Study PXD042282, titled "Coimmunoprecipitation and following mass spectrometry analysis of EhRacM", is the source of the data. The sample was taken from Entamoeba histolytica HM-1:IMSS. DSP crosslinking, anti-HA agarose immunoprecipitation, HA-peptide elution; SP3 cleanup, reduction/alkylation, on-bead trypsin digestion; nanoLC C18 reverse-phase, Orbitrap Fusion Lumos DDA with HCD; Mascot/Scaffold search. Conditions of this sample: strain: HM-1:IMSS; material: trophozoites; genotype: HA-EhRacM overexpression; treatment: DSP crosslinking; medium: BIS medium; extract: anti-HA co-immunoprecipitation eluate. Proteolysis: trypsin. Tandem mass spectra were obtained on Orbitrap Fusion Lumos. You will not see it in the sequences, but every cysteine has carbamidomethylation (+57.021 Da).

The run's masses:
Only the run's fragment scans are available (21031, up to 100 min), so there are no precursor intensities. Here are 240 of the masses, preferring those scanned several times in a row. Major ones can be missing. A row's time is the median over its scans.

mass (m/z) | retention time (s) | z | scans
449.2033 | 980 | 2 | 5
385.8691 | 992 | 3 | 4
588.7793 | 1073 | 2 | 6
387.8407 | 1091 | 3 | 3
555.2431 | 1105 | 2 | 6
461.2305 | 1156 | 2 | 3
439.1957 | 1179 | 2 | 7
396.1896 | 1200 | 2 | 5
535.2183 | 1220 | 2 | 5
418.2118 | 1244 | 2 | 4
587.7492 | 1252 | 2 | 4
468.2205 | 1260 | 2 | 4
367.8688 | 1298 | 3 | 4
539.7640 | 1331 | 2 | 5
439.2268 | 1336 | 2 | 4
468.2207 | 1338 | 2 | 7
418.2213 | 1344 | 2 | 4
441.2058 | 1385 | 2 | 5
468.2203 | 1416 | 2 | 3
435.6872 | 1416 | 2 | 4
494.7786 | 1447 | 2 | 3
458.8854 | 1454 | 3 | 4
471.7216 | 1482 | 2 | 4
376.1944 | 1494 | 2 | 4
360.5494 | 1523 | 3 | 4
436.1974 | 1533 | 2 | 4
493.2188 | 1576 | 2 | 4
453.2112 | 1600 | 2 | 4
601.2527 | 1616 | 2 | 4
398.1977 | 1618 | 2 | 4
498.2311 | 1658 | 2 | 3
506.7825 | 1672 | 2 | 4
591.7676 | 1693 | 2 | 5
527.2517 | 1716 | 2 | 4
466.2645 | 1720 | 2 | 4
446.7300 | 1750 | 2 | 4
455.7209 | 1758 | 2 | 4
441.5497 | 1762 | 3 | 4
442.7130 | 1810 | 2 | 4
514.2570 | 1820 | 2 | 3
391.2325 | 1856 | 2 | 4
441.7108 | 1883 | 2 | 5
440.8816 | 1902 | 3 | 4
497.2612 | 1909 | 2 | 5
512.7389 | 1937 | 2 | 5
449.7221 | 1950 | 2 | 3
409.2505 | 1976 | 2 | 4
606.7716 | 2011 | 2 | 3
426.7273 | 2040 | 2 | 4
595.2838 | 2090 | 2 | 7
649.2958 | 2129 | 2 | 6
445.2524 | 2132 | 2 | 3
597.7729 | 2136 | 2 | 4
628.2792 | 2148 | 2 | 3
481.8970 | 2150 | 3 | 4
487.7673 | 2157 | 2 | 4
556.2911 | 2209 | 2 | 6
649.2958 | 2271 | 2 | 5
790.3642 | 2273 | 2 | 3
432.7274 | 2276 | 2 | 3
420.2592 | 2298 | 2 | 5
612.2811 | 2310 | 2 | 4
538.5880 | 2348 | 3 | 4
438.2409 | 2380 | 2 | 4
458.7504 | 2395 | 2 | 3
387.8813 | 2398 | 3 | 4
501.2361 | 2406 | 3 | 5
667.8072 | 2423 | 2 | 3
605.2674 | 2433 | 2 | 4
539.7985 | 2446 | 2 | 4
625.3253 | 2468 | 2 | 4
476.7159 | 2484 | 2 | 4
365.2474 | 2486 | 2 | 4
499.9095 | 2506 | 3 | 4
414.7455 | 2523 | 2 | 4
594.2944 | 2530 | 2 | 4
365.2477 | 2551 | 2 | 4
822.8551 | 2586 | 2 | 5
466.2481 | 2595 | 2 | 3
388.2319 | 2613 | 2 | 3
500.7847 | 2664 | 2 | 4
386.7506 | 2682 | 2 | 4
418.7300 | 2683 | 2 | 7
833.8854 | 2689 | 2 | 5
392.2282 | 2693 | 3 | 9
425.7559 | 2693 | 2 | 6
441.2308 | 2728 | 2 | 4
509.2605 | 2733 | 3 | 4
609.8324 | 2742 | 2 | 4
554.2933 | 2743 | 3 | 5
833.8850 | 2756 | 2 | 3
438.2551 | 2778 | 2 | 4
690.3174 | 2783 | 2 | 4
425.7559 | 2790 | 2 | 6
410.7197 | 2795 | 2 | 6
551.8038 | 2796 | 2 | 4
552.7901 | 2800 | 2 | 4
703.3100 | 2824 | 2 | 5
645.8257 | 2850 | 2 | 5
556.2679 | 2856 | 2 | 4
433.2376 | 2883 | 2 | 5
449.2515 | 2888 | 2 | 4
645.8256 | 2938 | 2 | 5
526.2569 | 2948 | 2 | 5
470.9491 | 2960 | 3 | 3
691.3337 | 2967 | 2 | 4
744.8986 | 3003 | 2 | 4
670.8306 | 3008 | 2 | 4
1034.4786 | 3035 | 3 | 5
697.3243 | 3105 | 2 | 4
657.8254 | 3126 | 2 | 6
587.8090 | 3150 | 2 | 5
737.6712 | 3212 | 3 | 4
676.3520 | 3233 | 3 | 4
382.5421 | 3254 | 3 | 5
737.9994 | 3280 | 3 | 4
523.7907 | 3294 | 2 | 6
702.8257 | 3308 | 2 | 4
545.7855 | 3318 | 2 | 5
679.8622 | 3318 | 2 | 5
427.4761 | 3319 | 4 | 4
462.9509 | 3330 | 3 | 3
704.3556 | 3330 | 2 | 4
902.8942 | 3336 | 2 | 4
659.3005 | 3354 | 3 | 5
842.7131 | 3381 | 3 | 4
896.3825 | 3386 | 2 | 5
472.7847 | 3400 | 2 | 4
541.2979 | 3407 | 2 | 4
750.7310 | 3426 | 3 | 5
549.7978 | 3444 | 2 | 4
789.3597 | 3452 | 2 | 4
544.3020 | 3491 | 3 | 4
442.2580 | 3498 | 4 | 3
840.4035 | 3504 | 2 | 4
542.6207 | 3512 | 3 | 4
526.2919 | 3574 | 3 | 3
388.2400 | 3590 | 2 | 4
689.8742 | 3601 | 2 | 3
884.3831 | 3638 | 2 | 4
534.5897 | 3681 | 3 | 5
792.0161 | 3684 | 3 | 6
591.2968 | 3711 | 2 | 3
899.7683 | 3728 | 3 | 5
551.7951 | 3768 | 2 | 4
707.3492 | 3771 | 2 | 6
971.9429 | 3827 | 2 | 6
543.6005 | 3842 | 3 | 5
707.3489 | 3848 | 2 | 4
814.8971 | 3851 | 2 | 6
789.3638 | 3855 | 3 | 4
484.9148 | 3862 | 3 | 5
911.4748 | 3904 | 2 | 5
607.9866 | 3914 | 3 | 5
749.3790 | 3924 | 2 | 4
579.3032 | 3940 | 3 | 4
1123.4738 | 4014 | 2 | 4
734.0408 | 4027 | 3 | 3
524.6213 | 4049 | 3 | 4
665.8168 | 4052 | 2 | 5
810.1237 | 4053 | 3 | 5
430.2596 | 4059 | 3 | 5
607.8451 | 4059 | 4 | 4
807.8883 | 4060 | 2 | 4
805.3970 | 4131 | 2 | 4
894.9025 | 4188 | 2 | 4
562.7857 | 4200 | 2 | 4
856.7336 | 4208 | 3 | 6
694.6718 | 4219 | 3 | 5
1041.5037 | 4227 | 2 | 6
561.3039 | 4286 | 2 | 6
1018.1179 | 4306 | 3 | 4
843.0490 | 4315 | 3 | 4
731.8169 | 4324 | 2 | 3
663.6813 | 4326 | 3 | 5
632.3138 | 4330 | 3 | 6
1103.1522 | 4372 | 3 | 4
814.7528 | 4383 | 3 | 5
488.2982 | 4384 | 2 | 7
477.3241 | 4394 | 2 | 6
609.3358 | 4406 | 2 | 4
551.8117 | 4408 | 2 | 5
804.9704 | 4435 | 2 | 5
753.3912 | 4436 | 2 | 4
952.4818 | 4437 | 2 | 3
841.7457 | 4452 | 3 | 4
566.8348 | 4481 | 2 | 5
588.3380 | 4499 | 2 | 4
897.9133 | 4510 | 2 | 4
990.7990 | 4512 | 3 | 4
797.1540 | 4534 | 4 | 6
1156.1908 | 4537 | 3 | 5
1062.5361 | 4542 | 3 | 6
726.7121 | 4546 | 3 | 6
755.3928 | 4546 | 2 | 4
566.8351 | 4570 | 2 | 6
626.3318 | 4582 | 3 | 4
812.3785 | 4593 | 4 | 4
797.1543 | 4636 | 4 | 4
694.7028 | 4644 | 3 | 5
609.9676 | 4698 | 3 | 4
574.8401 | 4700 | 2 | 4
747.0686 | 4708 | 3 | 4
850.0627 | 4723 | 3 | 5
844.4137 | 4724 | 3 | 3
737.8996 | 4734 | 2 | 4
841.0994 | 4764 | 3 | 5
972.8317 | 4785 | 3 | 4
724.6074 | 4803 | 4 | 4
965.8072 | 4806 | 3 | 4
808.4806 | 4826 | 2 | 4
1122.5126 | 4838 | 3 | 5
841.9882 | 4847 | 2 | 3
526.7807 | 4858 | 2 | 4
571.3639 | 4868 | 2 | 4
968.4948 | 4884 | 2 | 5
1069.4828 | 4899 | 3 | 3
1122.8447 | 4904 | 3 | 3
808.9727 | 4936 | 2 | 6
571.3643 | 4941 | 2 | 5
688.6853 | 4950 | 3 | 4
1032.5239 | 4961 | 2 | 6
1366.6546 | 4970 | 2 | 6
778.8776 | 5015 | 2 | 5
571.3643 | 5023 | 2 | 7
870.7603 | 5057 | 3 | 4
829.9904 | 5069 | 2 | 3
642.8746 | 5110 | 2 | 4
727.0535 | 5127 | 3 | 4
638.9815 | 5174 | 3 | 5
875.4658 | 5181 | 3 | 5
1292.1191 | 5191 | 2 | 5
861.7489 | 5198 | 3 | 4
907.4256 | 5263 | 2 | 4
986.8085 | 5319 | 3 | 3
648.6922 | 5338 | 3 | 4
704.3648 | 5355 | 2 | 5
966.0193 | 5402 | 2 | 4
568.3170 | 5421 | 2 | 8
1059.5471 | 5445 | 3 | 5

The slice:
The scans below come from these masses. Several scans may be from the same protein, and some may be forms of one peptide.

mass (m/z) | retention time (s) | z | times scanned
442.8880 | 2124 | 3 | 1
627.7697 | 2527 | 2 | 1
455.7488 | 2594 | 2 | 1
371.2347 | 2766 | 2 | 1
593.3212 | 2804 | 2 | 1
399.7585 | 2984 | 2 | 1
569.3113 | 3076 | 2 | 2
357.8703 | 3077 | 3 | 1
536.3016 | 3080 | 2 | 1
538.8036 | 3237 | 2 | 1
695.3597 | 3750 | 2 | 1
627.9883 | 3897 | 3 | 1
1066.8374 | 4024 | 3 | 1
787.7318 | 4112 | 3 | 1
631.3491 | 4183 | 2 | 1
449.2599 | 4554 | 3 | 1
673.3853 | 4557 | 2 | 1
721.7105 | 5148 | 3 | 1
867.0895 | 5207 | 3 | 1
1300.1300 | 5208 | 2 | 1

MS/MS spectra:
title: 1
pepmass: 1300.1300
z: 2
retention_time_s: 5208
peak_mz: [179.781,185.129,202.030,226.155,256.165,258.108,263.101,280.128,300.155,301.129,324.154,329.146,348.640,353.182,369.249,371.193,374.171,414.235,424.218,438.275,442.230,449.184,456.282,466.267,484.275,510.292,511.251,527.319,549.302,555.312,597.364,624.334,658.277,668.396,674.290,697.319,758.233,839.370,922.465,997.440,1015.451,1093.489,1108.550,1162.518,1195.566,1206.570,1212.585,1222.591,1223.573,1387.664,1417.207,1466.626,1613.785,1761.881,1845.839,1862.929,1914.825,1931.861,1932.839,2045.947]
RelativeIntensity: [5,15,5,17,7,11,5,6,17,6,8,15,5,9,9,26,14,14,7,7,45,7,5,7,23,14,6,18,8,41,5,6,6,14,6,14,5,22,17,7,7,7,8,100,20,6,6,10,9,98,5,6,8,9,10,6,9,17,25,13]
Call: ALADALLSNNNDPKPPEPFEWNF
Estimated probability: 90%
Explained peaks:
mz,ion
280.128,y2
839.370,y6
1162.518,y9
1387.664,y11
1931.861,y16
185.129,b2
256.165,b3
371.193,b4
442.230,b5
555.312,b6
668.396,b7
1212.585,b12
263.101,y2-NH3
449.184,y3-NH3
1914.825,y16-NH3
353.182,b4-H2O
424.218,b5-H2O
1195.566,b12-NH3
414.235,a5
527.319,a6
226.155,internal PK
258.108,internal ADA
300.155,internal LAD
301.129,internal WN
324.154,internal PPE
374.171,internal EPF
549.302,internal PKPPE
674.290,internal PFEWN
697.319,internal PPEPFE

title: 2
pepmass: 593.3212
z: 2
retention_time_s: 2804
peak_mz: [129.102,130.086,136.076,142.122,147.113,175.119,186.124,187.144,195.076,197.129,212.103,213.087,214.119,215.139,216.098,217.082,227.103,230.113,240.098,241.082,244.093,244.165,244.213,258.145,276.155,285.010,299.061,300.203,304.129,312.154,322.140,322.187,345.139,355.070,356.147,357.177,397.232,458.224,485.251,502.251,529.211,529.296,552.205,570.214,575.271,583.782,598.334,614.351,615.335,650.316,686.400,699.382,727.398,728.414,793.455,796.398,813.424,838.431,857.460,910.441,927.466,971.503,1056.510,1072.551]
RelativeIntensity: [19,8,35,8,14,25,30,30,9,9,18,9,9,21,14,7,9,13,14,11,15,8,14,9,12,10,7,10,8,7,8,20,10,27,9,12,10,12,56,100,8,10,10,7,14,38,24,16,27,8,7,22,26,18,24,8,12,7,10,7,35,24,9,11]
Call: ITNEIIPEEK
Estimated probability: 99%
Explained peaks:
mz,ion
147.113,y1
276.155,y2
502.251,y4
615.335,y5
728.414,y6
857.460,y7
971.503,y8
1072.551,y9
215.139,b2
458.224,b4
129.102,y1-H2O
130.086,y1-NH3
258.145,y2-H2O
197.129,b2-H2O
312.154,b3-NH3
187.144,a2
345.139,internal TNE
356.147,internal PEE
357.177,internal NEI
Probable co-eluting peptide: QENNTIYFR/2 at m/z 592.79, with y1 175.119, y2 322.187, y3 485.251, y4 598.334, y5 699.382, y6 813.424, y7 927.466, y8 1056.510

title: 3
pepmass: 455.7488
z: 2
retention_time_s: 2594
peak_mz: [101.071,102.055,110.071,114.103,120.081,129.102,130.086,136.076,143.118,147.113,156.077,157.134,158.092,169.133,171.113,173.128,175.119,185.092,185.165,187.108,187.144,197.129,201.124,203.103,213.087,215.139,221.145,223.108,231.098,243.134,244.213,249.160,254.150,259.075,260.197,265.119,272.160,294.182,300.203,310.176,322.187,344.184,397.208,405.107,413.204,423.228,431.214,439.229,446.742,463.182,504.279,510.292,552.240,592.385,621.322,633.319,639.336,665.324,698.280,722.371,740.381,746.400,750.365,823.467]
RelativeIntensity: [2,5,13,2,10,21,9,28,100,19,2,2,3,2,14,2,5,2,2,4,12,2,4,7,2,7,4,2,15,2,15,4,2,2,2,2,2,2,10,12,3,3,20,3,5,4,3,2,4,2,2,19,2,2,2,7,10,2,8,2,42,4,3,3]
Call: GITEISYK
Estimated probability: 99%
Explained peaks:
mz,ion
147.113,y1
310.176,y2
397.208,y3
510.292,y4
639.336,y5
740.381,y6
171.113,b2
272.160,b3
129.102,y1-H2O
130.086,y1-NH3
621.322,y5-H2O
722.371,y6-H2O
254.150,b3-H2O
143.118,a2
446.742,p-H2O++
173.128,internal IS-CO
187.144,internal IT-CO
197.129,internal IT-H2O
201.124,internal IS
203.103,internal TE-CO
213.087,internal TE-H2O
215.139,internal IT
231.098,internal TE
243.134,internal EI
344.184,internal ITE
431.214,internal TEIS
102.055,immonium E
136.076,immonium Y

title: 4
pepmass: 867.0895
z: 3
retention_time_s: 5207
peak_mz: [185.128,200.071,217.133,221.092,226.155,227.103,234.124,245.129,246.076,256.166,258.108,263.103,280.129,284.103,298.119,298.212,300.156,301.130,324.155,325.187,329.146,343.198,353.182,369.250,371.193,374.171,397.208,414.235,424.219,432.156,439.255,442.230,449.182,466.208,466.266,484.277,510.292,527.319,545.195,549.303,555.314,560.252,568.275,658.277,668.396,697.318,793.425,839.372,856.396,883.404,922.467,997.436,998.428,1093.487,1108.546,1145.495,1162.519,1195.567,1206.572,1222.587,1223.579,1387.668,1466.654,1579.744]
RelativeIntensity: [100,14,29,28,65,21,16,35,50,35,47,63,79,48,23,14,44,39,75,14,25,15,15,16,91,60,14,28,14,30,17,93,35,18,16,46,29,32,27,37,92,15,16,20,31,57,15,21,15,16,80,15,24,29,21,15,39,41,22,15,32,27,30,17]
Same neutral mass as scan 1, in a different charge state and at about the same time. Shared peaks include scan 1's b4, b5, b6, b7, y2, y6, y9 and y11.
Call: ALADALLSNNNDPKPPEPFEWNF
Estimated probability: 99%
Explained peaks:
mz,ion
280.129,y2
466.208,y3
839.372,y6
1162.519,y9
1387.668,y11
185.128,b2
256.166,b3
371.193,b4
442.230,b5
555.314,b6
668.396,b7
263.103,y2-NH3
449.182,y3-NH3
1145.495,y9-NH3
353.182,b4-H2O
424.219,b5-H2O
1195.567,b12-NH3
343.198,a4
414.235,a5
527.319,a6
258.108,internal ADA
298.212,internal ALL
300.156,internal LAD
324.155,internal PPE
374.171,internal EPF
549.303,internal PKPPE
560.252,internal PFEW
568.275,internal PPEPF
697.318,internal PPEPFE

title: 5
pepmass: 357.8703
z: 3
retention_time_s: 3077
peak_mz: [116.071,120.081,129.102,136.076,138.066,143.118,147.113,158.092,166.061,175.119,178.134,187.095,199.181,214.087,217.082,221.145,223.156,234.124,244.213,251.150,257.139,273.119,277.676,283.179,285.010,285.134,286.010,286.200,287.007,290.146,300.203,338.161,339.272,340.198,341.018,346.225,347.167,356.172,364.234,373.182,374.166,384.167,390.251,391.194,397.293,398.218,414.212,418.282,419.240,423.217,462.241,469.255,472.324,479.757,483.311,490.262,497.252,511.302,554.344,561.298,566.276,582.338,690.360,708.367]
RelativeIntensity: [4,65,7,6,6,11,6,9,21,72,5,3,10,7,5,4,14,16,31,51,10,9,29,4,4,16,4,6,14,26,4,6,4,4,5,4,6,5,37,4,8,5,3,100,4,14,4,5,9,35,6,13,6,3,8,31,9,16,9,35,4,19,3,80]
Call: LLHFAVTDR
Estimated probability: 99%
Explained peaks:
mz,ion
175.119,y1
290.146,y2
391.194,y3
490.262,y4
561.298,y5
708.367,y6
423.217,y7++
479.757,y8++
364.234,b3
511.302,b4
582.338,b5
158.092,y1-NH3
273.119,y2-NH3
373.182,y3-H2O
374.166,y3-NH3
187.095,y3-H2O++
690.360,y6-H2O
414.212,y7-H2O++
346.225,b3-H2O
199.181,a2
483.311,a4
554.344,a5
217.082,internal TD
223.156,internal LH-CO
251.150,internal LH
257.139,internal HF-CO
285.134,internal HF
356.172,internal HFA
398.218,internal LHF
469.255,internal LHFA
120.081,immonium F

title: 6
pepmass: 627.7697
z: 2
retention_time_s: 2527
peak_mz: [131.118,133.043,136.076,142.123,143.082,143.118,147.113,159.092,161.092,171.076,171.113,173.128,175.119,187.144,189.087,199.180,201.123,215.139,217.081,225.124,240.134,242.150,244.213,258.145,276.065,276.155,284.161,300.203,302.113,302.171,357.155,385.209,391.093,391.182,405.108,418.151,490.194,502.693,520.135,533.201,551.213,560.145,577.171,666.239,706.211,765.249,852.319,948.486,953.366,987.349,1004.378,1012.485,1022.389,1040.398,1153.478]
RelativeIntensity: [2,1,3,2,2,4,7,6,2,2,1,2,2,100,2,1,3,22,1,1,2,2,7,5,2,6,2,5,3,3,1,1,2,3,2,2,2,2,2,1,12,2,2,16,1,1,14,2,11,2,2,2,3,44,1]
Call: TLSTWDCDEK
Estimated probability: 99%
Explained peaks:
mz,ion
147.113,y1
276.155,y2
391.182,y3
551.213,y4
666.239,y5
852.319,y6
953.366,y7
1040.398,y8
1153.478,y9
215.139,b2
302.171,b3
258.145,y2-H2O
533.201,y4-H2O
418.151,y6-NH3++
1022.389,y8-H2O
284.161,b3-H2O
385.209,b4-H2O
187.144,a2
161.092,internal ST-CO
171.076,internal ST-H2O
173.128,internal LS-CO
189.087,internal ST
201.123,internal LS
276.065,internal DC
302.113,internal WD
391.093,internal DCD
405.108,internal CDE
490.194,internal STWD
520.135,internal DCDE
577.171,internal WDCD
133.043,immonium C(cam)
159.092,immonium W

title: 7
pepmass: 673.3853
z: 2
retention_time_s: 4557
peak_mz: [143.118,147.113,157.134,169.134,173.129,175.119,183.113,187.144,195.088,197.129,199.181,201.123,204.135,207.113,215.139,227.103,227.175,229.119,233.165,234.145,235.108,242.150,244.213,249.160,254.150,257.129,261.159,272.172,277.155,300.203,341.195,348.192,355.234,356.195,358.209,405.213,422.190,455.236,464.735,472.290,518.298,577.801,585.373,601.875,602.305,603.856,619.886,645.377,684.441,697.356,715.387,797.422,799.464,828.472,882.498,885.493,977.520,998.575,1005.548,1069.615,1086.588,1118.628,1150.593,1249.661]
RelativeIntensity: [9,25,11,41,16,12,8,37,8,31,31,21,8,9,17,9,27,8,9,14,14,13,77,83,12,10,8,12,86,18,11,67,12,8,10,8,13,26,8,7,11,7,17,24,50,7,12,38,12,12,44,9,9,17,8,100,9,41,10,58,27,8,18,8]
Call: LYALGLIFGGHGK
Estimated probability: 99%
Explained peaks:
mz,ion
147.113,y1
204.135,y2
341.195,y3
455.236,y5
602.305,y6
715.387,y7
828.472,y8
885.493,y9
998.575,y10
1069.615,y11
277.155,b2
348.192,b3
518.298,b5
249.160,a2
195.088,internal GH
199.181,internal LI-CO
207.113,internal YA-CO
227.175,internal LI
233.165,internal IF-CO
235.108,internal YA
242.150,internal ALG
261.159,internal IF
355.234,internal ALGL
405.213,internal YALG

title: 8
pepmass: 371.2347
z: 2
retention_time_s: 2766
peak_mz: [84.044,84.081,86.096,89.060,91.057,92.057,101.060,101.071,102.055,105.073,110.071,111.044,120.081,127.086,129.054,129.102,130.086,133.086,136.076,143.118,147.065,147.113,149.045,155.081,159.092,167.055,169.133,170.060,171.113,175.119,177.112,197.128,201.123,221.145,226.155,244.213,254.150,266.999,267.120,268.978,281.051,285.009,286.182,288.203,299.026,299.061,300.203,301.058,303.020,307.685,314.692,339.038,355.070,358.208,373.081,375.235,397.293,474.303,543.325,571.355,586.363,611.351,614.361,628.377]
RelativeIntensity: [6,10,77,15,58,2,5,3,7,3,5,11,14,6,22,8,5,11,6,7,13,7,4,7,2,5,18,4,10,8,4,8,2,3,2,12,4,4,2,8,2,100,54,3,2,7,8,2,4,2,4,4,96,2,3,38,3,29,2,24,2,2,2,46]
Call: LGPVSLR
Estimated probability: 99%
Explained peaks:
mz,ion
175.119,y1
288.203,y2
375.235,y3
474.303,y4
571.355,y5
286.182,y5++
628.377,y6
314.692,y6++
171.113,b2
358.208,y3-NH3
611.351,y6-NH3
143.118,a2
254.150,internal GPV
86.096,immonium L/I

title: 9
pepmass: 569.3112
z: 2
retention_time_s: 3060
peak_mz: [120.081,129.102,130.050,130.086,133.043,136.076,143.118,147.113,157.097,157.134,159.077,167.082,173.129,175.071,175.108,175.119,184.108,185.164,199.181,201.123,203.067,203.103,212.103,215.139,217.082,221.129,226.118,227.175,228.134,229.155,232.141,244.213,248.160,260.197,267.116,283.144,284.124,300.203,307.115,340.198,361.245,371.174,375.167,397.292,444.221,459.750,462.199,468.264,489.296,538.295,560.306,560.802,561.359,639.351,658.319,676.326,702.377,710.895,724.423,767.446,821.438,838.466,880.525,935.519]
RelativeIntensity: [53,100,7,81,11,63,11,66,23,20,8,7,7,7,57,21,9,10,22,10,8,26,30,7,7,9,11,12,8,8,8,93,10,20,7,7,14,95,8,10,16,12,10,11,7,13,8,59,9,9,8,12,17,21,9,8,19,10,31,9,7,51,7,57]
Call: TTPNYSITLK
Estimated probability: 99%
Explained peaks:
mz,ion
147.113,y1
260.197,y2
361.245,y3
561.359,y5
724.423,y6
838.466,y7
935.519,y8
468.264,y8++
203.103,b2
129.102,y1-H2O
130.086,y1-NH3
821.438,y7-NH3
459.750,y8-NH3++
175.108,a2
560.306,p-H2O++
560.802,p-NH3++
173.129,internal SI-CO
184.108,internal PN-CO
201.123,internal SI
212.103,internal PN
215.139,internal IT
375.167,internal PNY
462.199,internal PNYS
676.326,internal PNYSIT
136.076,immonium Y

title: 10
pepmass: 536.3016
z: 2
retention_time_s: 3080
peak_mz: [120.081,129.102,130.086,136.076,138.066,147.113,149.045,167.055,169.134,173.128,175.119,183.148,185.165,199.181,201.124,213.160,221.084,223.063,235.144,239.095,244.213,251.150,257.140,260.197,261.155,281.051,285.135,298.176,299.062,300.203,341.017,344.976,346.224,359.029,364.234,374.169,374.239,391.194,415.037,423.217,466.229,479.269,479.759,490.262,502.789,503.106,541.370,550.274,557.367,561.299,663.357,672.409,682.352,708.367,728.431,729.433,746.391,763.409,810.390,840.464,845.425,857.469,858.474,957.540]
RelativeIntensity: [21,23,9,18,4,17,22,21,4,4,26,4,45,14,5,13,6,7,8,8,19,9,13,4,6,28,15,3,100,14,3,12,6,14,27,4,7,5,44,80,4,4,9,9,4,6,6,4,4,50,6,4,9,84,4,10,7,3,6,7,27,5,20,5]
The same neutral mass as scan 5, at another charge and at about the same time. Shared peaks include scan 5's b3, y1, y3, y4, y5, y6, y7++ and y8++.
Call: LLHFAVTDR
Estimated probability: 99%
Explained peaks:
mz,ion
175.119,y1
391.194,y3
490.262,y4
561.299,y5
708.367,y6
845.425,y7
423.217,y7++
479.759,y8++
364.234,b3
374.169,y3-NH3
346.224,b3-H2O
199.181,a2
120.081,immonium F

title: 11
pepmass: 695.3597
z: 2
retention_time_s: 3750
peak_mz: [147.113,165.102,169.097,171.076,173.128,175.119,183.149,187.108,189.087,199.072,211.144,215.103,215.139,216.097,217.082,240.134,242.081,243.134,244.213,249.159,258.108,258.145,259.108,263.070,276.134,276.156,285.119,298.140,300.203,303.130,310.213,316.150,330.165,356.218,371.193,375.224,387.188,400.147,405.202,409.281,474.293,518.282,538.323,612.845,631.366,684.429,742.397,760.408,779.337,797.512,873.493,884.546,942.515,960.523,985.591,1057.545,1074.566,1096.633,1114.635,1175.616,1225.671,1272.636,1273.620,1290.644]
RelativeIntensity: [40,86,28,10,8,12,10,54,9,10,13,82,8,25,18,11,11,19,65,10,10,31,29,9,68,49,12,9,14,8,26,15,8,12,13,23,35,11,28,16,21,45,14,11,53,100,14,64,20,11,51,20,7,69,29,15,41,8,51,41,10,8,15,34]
Call: VDTNSLELLEEK
Estimated probability: 99%
Explained peaks:
mz,ion
147.113,y1
276.156,y2
405.202,y3
518.282,y4
631.366,y5
760.408,y6
873.493,y7
960.523,y8
1074.566,y9
1175.616,y10
1290.644,y11
215.103,b2
316.150,b3
258.145,y2-H2O
387.188,y3-H2O
742.397,y6-H2O
942.515,y8-H2O
1057.545,y9-NH3
1272.636,y11-H2O
1273.620,y11-NH3
298.140,b3-H2O
187.108,a2
189.087,internal DT-CO
199.072,internal DT-H2O
215.139,internal LE-CO
216.097,internal TN
217.082,internal DT
243.134,internal LE
285.119,internal TNS-H2O
303.130,internal TNS
330.165,internal SLE
356.218,internal LEL
Probable co-eluting peptide: FQETSIPIVVEK/2 at m/z 695.39, with b2 276.134, y3 375.224, y4 474.293, y6 684.429, y7 797.512, y8 884.546, y9 985.591, y10 1114.635

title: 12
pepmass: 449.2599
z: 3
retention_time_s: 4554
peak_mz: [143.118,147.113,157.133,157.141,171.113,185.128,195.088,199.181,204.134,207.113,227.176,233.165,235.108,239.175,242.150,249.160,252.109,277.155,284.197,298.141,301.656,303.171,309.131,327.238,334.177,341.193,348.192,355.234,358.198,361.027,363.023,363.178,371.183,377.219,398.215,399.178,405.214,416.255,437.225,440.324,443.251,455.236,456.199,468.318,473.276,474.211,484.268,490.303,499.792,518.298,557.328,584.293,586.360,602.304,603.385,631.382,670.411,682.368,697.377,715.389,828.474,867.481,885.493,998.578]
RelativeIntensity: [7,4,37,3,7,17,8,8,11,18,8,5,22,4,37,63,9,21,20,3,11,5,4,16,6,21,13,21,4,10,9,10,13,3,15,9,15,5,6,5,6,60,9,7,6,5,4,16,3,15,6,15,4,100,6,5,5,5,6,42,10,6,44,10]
The same neutral mass as scan 7, in a different charge state and at about the same time. The peaks in common include scan 7's y2, y3, y5, y6, y7, y8, y9 and y10.
Call: LYALGLIFGGHGK
Estimated probability: 99%
Explained peaks:
mz,ion
147.113,y1
204.134,y2
341.193,y3
398.215,y4
455.236,y5
602.304,y6
301.656,y6++
715.389,y7
358.198,y7++
828.474,y8
885.493,y9
443.251,y9++
998.578,y10
499.792,y10++
277.155,b2
348.192,b3
518.298,b5
631.382,b6
249.160,a2
490.303,a5
603.385,a6
143.118,internal LG-CO
157.133,internal AL-CO
171.113,internal LG
185.128,internal AL
195.088,internal GH
199.181,internal LI-CO
207.113,internal YA-CO
227.176,internal LI
235.108,internal YA
242.150,internal ALG
252.109,internal GGH
284.197,internal LGL
309.131,internal GGHG
355.234,internal ALGL
399.178,internal FGGH
405.214,internal YALG

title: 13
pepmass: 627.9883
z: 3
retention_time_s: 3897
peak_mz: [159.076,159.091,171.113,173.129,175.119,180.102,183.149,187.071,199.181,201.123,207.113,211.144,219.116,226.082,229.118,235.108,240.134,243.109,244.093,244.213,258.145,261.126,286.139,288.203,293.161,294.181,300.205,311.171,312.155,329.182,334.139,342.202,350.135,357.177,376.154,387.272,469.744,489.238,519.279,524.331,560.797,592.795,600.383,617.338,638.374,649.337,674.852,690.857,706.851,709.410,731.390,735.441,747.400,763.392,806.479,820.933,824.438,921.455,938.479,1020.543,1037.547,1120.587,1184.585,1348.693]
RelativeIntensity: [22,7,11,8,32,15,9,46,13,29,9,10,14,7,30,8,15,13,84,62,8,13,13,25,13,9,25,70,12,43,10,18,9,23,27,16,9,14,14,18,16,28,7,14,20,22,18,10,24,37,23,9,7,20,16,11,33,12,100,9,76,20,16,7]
Call: ADGIIDLM(ox)VNDANHVLR
Estimated probability: 99%
Explained peaks:
mz,ion
175.119,y1
288.203,y2
387.272,y3
524.331,y4
638.374,y5
709.410,y6
824.438,y7
938.479,y8
469.744,y8++
1037.547,y9
519.279,y9++
1184.585,y10
592.795,y10++
649.337,y11++
706.851,y12++
763.392,y13++
187.071,b2
244.093,b3
357.177,b4
921.455,y8-NH3
1120.587,y10-CH4SO
560.797,y10-CH4SO++
617.338,y11-CH4SO++
1348.693,y12-CH4SO
674.852,y12-CH4SO++
731.390,y13-CH4SO++
226.082,b3-H2O
159.076,a2
329.182,a4
171.113,internal GI
201.123,internal ID-CO
229.118,internal ID
261.126,internal LM(ox)
286.139,internal DGI
342.202,internal IID
376.154,internal DLM(ox)
489.238,internal IDLM(ox)

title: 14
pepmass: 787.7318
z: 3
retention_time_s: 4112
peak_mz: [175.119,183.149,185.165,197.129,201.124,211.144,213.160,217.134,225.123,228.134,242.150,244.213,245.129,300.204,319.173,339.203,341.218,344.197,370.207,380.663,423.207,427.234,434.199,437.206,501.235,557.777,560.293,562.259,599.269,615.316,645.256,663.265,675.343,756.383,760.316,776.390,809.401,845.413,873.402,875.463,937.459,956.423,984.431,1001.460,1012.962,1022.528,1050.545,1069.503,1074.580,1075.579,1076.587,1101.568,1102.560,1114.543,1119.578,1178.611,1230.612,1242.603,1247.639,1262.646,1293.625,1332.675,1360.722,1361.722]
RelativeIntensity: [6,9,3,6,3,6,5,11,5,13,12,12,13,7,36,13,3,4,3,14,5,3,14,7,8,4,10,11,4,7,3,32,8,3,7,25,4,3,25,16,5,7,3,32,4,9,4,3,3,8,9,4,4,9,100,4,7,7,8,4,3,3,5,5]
Call: KM(ox)EEEPIQIQPFVTLQN(deam)GSR
Estimated probability: 99%
Explained peaks:
mz,ion
175.119,y1
319.173,y3
434.199,y4
562.259,y5
675.343,y6
776.390,y7
875.463,y8
1022.528,y9
1119.578,y10
560.293,y10++
1247.639,y11
1360.722,y12
663.265,b5
760.316,b6
380.663,b6++
873.402,b7
437.206,b7++
1001.460,b8
501.235,b8++
1114.543,b9
557.777,b9++
1242.603,b10
1101.568,y10-H2O
1102.560,y10-NH3
1230.612,y11-NH3
615.316,y11-H2O++
599.269,b5-CH4SO
645.256,b5-H2O
809.401,b7-CH4SO
937.459,b8-CH4SO
984.431,b8-NH3
1050.545,b9-CH4SO
1178.611,b10-CH4SO
845.413,a7
183.149,internal PI-CO
201.124,internal VT
211.144,internal PI
217.134,internal PF-CO
242.150,internal IQ
245.129,internal PF
339.203,internal PIQ
344.197,internal PFV
370.207,internal QIQ
1361.722,y12 iso1

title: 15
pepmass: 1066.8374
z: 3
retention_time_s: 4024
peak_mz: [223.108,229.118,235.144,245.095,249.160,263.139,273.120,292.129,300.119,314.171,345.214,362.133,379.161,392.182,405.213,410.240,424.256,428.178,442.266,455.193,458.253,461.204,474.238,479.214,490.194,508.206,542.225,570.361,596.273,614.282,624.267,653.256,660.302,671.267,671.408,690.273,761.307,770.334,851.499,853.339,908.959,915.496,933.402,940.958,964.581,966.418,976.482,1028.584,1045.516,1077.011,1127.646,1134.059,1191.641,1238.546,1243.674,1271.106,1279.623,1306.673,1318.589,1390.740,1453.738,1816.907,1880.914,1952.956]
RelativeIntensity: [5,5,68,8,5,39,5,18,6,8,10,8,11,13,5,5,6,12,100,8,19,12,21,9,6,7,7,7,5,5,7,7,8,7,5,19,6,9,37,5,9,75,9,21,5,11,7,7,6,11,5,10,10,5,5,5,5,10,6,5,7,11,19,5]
Call: YVESYQYISNAPSDQFDYLPM(ox)TKPPTK
Estimated probability: 99%
Explained peaks:
mz,ion
345.214,y3
442.266,y4
570.361,y5
671.408,y6
915.496,y8
458.253,y8++
1028.584,y9
1191.641,y10
1306.673,y11
1453.738,y12
1880.914,y16
940.958,y16++
976.482,y17++
1077.011,y19++
263.139,b2
392.182,b3
479.214,b4
770.334,b6
933.402,b7
1318.589,b11
424.256,y4-H2O
851.499,y8-CH4SO
964.581,y9-CH4SO
1127.646,y10-CH4SO
1816.907,y16-CH4SO
908.959,y16-CH4SO++
461.204,b4-H2O
624.267,b5-H2O
235.144,a2
229.118,internal VE
245.095,internal PM(ox)
273.120,internal SNA
292.129,internal YQ
300.119,internal PSD
379.161,internal SYQ
405.213,internal QYI
428.178,internal PSDQ
455.193,internal YQY
474.238,internal PM(ox)TK
508.206,internal ESYQ
542.225,internal SYQY
690.273,internal PSDQFD

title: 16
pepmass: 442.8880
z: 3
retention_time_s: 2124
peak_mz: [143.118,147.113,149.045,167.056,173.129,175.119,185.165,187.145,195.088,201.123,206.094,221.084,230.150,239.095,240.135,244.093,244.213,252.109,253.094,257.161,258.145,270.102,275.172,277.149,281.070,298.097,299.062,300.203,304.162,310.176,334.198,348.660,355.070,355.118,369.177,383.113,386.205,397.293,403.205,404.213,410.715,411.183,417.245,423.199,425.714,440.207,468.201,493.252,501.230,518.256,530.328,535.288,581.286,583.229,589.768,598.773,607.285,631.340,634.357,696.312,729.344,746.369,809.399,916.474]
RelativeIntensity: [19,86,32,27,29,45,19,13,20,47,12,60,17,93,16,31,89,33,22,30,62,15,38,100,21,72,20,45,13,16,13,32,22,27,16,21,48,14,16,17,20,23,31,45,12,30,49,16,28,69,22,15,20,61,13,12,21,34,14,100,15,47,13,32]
Call: ICHGIDLNEQK
Estimated probability: 99%
Explained peaks:
mz,ion
147.113,y1
275.172,y2
404.213,y3
518.256,y4
631.340,y5
746.369,y6
916.474,y8
607.285,y10++
411.183,b3
206.094,b3++
468.201,b4
581.286,b5
696.312,b6
348.660,b6++
809.399,b7
257.161,y2-H2O
258.145,y2-NH3
386.205,y3-H2O
501.230,y4-NH3
729.344,y6-NH3
598.773,y10-NH3++
440.207,a4
355.118,internal CHG
423.199,internal HGID

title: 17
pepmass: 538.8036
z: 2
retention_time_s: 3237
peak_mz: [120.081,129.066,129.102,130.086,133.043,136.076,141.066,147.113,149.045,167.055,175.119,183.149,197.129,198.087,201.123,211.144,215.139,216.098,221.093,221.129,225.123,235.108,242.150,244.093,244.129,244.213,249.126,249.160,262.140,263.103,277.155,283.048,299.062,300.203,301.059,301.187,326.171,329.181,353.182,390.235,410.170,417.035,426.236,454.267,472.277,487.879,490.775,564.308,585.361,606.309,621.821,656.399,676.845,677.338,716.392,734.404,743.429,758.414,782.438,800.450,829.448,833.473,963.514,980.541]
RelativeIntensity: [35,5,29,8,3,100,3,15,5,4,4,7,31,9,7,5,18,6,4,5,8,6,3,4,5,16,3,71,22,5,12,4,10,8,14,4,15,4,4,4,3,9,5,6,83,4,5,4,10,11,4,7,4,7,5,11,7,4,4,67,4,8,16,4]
Call: LYGSALPIDK
Estimated probability: 99%
Explained peaks:
mz,ion
147.113,y1
262.140,y2
472.277,y4
585.361,y5
656.399,y6
743.429,y7
800.450,y8
963.514,y9
277.155,b2
129.102,y1-H2O
130.086,y1-NH3
244.129,y2-H2O
454.267,y4-H2O
782.438,y8-H2O
249.160,a2
183.149,internal LP-CO
198.087,internal GSA-H2O
211.144,internal LP
216.098,internal GSA
221.093,internal YG
326.171,internal PID
329.181,internal GSAL
136.076,immonium Y

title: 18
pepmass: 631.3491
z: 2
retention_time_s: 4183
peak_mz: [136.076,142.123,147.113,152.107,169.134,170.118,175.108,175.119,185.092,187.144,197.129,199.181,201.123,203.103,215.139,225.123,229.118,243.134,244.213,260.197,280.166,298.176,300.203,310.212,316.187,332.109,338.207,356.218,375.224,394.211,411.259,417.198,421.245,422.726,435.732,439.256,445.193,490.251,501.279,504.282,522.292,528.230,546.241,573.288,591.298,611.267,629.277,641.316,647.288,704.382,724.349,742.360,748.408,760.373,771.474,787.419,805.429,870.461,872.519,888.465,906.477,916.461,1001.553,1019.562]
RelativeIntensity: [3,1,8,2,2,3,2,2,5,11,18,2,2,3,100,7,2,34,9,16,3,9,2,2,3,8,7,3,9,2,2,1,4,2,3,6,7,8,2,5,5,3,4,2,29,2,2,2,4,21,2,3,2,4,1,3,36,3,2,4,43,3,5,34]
Call: EILTTITDDLK
Estimated probability: 99%
Explained peaks:
mz,ion
147.113,y1
260.197,y2
375.224,y3
490.251,y4
591.298,y5
704.382,y6
805.429,y7
906.477,y8
1019.562,y9
243.134,b2
356.218,b3
573.288,y5-H2O
787.419,y7-H2O
394.211,y7-H2O++
888.465,y8-H2O
1001.553,y9-H2O
501.279,y9-H2O++
225.123,b2-H2O
338.207,b3-H2O
439.256,b4-H2O
215.139,a2
175.108,internal TT-CO
185.092,internal TT-H2O
201.123,internal DL-CO
203.103,internal TT
229.118,internal DL
298.176,internal LTT-H2O
316.187,internal LTT
332.109,internal TDD
445.193,internal ITDD

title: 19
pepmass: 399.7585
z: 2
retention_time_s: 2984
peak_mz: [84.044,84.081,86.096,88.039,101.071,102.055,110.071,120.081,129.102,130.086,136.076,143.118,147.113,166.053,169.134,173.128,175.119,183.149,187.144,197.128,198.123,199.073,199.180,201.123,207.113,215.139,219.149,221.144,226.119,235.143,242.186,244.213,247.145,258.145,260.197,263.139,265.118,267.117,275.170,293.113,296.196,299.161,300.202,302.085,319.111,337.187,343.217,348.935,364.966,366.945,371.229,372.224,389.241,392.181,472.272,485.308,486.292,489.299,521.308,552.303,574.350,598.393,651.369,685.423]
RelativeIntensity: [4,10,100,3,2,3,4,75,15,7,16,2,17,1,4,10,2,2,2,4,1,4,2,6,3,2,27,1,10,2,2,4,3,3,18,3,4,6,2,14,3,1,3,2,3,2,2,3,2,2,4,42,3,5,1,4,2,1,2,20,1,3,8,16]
Call: ISLIPQK
Estimated probability: 99%
Explained peaks:
mz,ion
147.113,y1
275.170,y2
372.224,y3
485.308,y4
598.393,y5
685.423,y6
343.217,y6++
201.123,b2
129.102,y1-H2O
130.086,y1-NH3
258.145,y2-NH3
296.196,b3-H2O
173.128,a2
198.123,internal PQ-CO
226.119,internal PQ
84.044,immonium Q-NH3
84.081,immonium K-NH3
86.096,immonium L/I
101.071,immonium Q

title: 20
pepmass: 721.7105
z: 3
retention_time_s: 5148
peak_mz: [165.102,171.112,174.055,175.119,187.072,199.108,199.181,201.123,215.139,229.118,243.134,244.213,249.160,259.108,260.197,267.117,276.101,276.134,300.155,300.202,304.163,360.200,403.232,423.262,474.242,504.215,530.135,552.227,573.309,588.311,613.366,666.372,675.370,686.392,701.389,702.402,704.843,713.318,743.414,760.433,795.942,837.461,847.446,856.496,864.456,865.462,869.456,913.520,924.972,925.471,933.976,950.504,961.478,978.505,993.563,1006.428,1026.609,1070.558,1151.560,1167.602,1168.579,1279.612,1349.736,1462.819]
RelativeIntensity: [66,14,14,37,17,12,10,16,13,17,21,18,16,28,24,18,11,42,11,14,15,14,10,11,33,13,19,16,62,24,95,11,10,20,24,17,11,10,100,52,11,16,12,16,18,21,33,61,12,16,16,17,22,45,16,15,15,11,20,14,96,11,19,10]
Call: GEGM(ox)LTQFGSILGLGIVNAGGR
Estimated probability: 99%
Explained peaks:
mz,ion
175.119,y1
360.200,y4
474.242,y5
573.309,y6
686.392,y7
743.414,y8
856.496,y9
913.520,y10
1026.609,y11
187.072,b2
504.215,b5
1006.428,b10-H2O

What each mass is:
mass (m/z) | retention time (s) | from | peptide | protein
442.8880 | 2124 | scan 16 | ICHGIDLNEQK | Wntless-like transmembrane domain-containing protein (C4M9X2)
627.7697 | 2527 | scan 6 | TLSTWDCDEK | Wntless-like transmembrane domain-containing protein (C4M9X2)
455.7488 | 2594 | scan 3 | GITEISYK | Wntless-like transmembrane domain-containing protein (C4M9X2)
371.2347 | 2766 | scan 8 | LGPVSLR | Wntless-like transmembrane domain-containing protein (C4M9X2)
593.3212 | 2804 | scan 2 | ITNEIIPEEK | Uncharacterized protein (C4LUG9)
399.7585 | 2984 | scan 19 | ISLIPQK | Wntless-like transmembrane domain-containing protein (C4M9X2)
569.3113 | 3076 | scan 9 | TTPNYSITLK | Wntless-like transmembrane domain-containing protein (C4M9X2)
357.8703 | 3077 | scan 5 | LLHFAVTDR | Uncharacterized protein (C4LUG9)
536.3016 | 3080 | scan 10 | LLHFAVTDR | Uncharacterized protein (C4LUG9)
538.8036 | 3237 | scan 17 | LYGSALPIDK | Wntless-like transmembrane domain-containing protein (C4M9X2)
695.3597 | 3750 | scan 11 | VDTNSLELLEEK | Wntless-like transmembrane domain-containing protein (C4M9X2)
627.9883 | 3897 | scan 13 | ADGIIDLM(ox)VNDANHVLR | Uncharacterized protein (C4LUG9)
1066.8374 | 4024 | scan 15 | YVESYQYISNAPSDQFDYLPM(ox)TKPPTK | Uncharacterized protein (C4LUG9)
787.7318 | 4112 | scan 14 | KM(ox)EEEPIQIQPFVTLQN(deam)GSR | Uncharacterized protein (C4LUG9)
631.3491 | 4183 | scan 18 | EILTTITDDLK | Uncharacterized protein (C4LUG9)
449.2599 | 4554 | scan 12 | LYALGLIFGGHGK | Uncharacterized protein (C4LUG9)
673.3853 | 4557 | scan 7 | LYALGLIFGGHGK | Uncharacterized protein (C4LUG9)
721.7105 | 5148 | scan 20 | GEGM(ox)LTQFGSILGLGIVNAGGR | Uncharacterized protein (C4LUG9)
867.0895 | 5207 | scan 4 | ALADALLSNNNDPKPPEPFEWNF | Uncharacterized protein (C4LUG9)
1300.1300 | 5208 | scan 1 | ALADALLSNNNDPKPPEPFEWNF | Uncharacterized protein (C4LUG9)

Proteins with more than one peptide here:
- Scans 1, 2, 4, 5, 7, 10, 12, 13, 14, 15, 18 and 20: 9 peptides of Uncharacterized protein (EHI_049680, C4LUG9). These scans cover residues 382-405, 506-522, 545-553, 664-685, 740-766, 800-829 and 887-909 of its 909 residues.
- Scans 3, 6, 8, 9, 11, 16, 17 and 19: 8 peptides of Wntless-like transmembrane domain-containing protein (EHI_179320, C4M9X2). These scans cover residues 54-63, 71-81, 100-106, 117-134, 138-149, 337-346 and 385-391 of its 492 residues.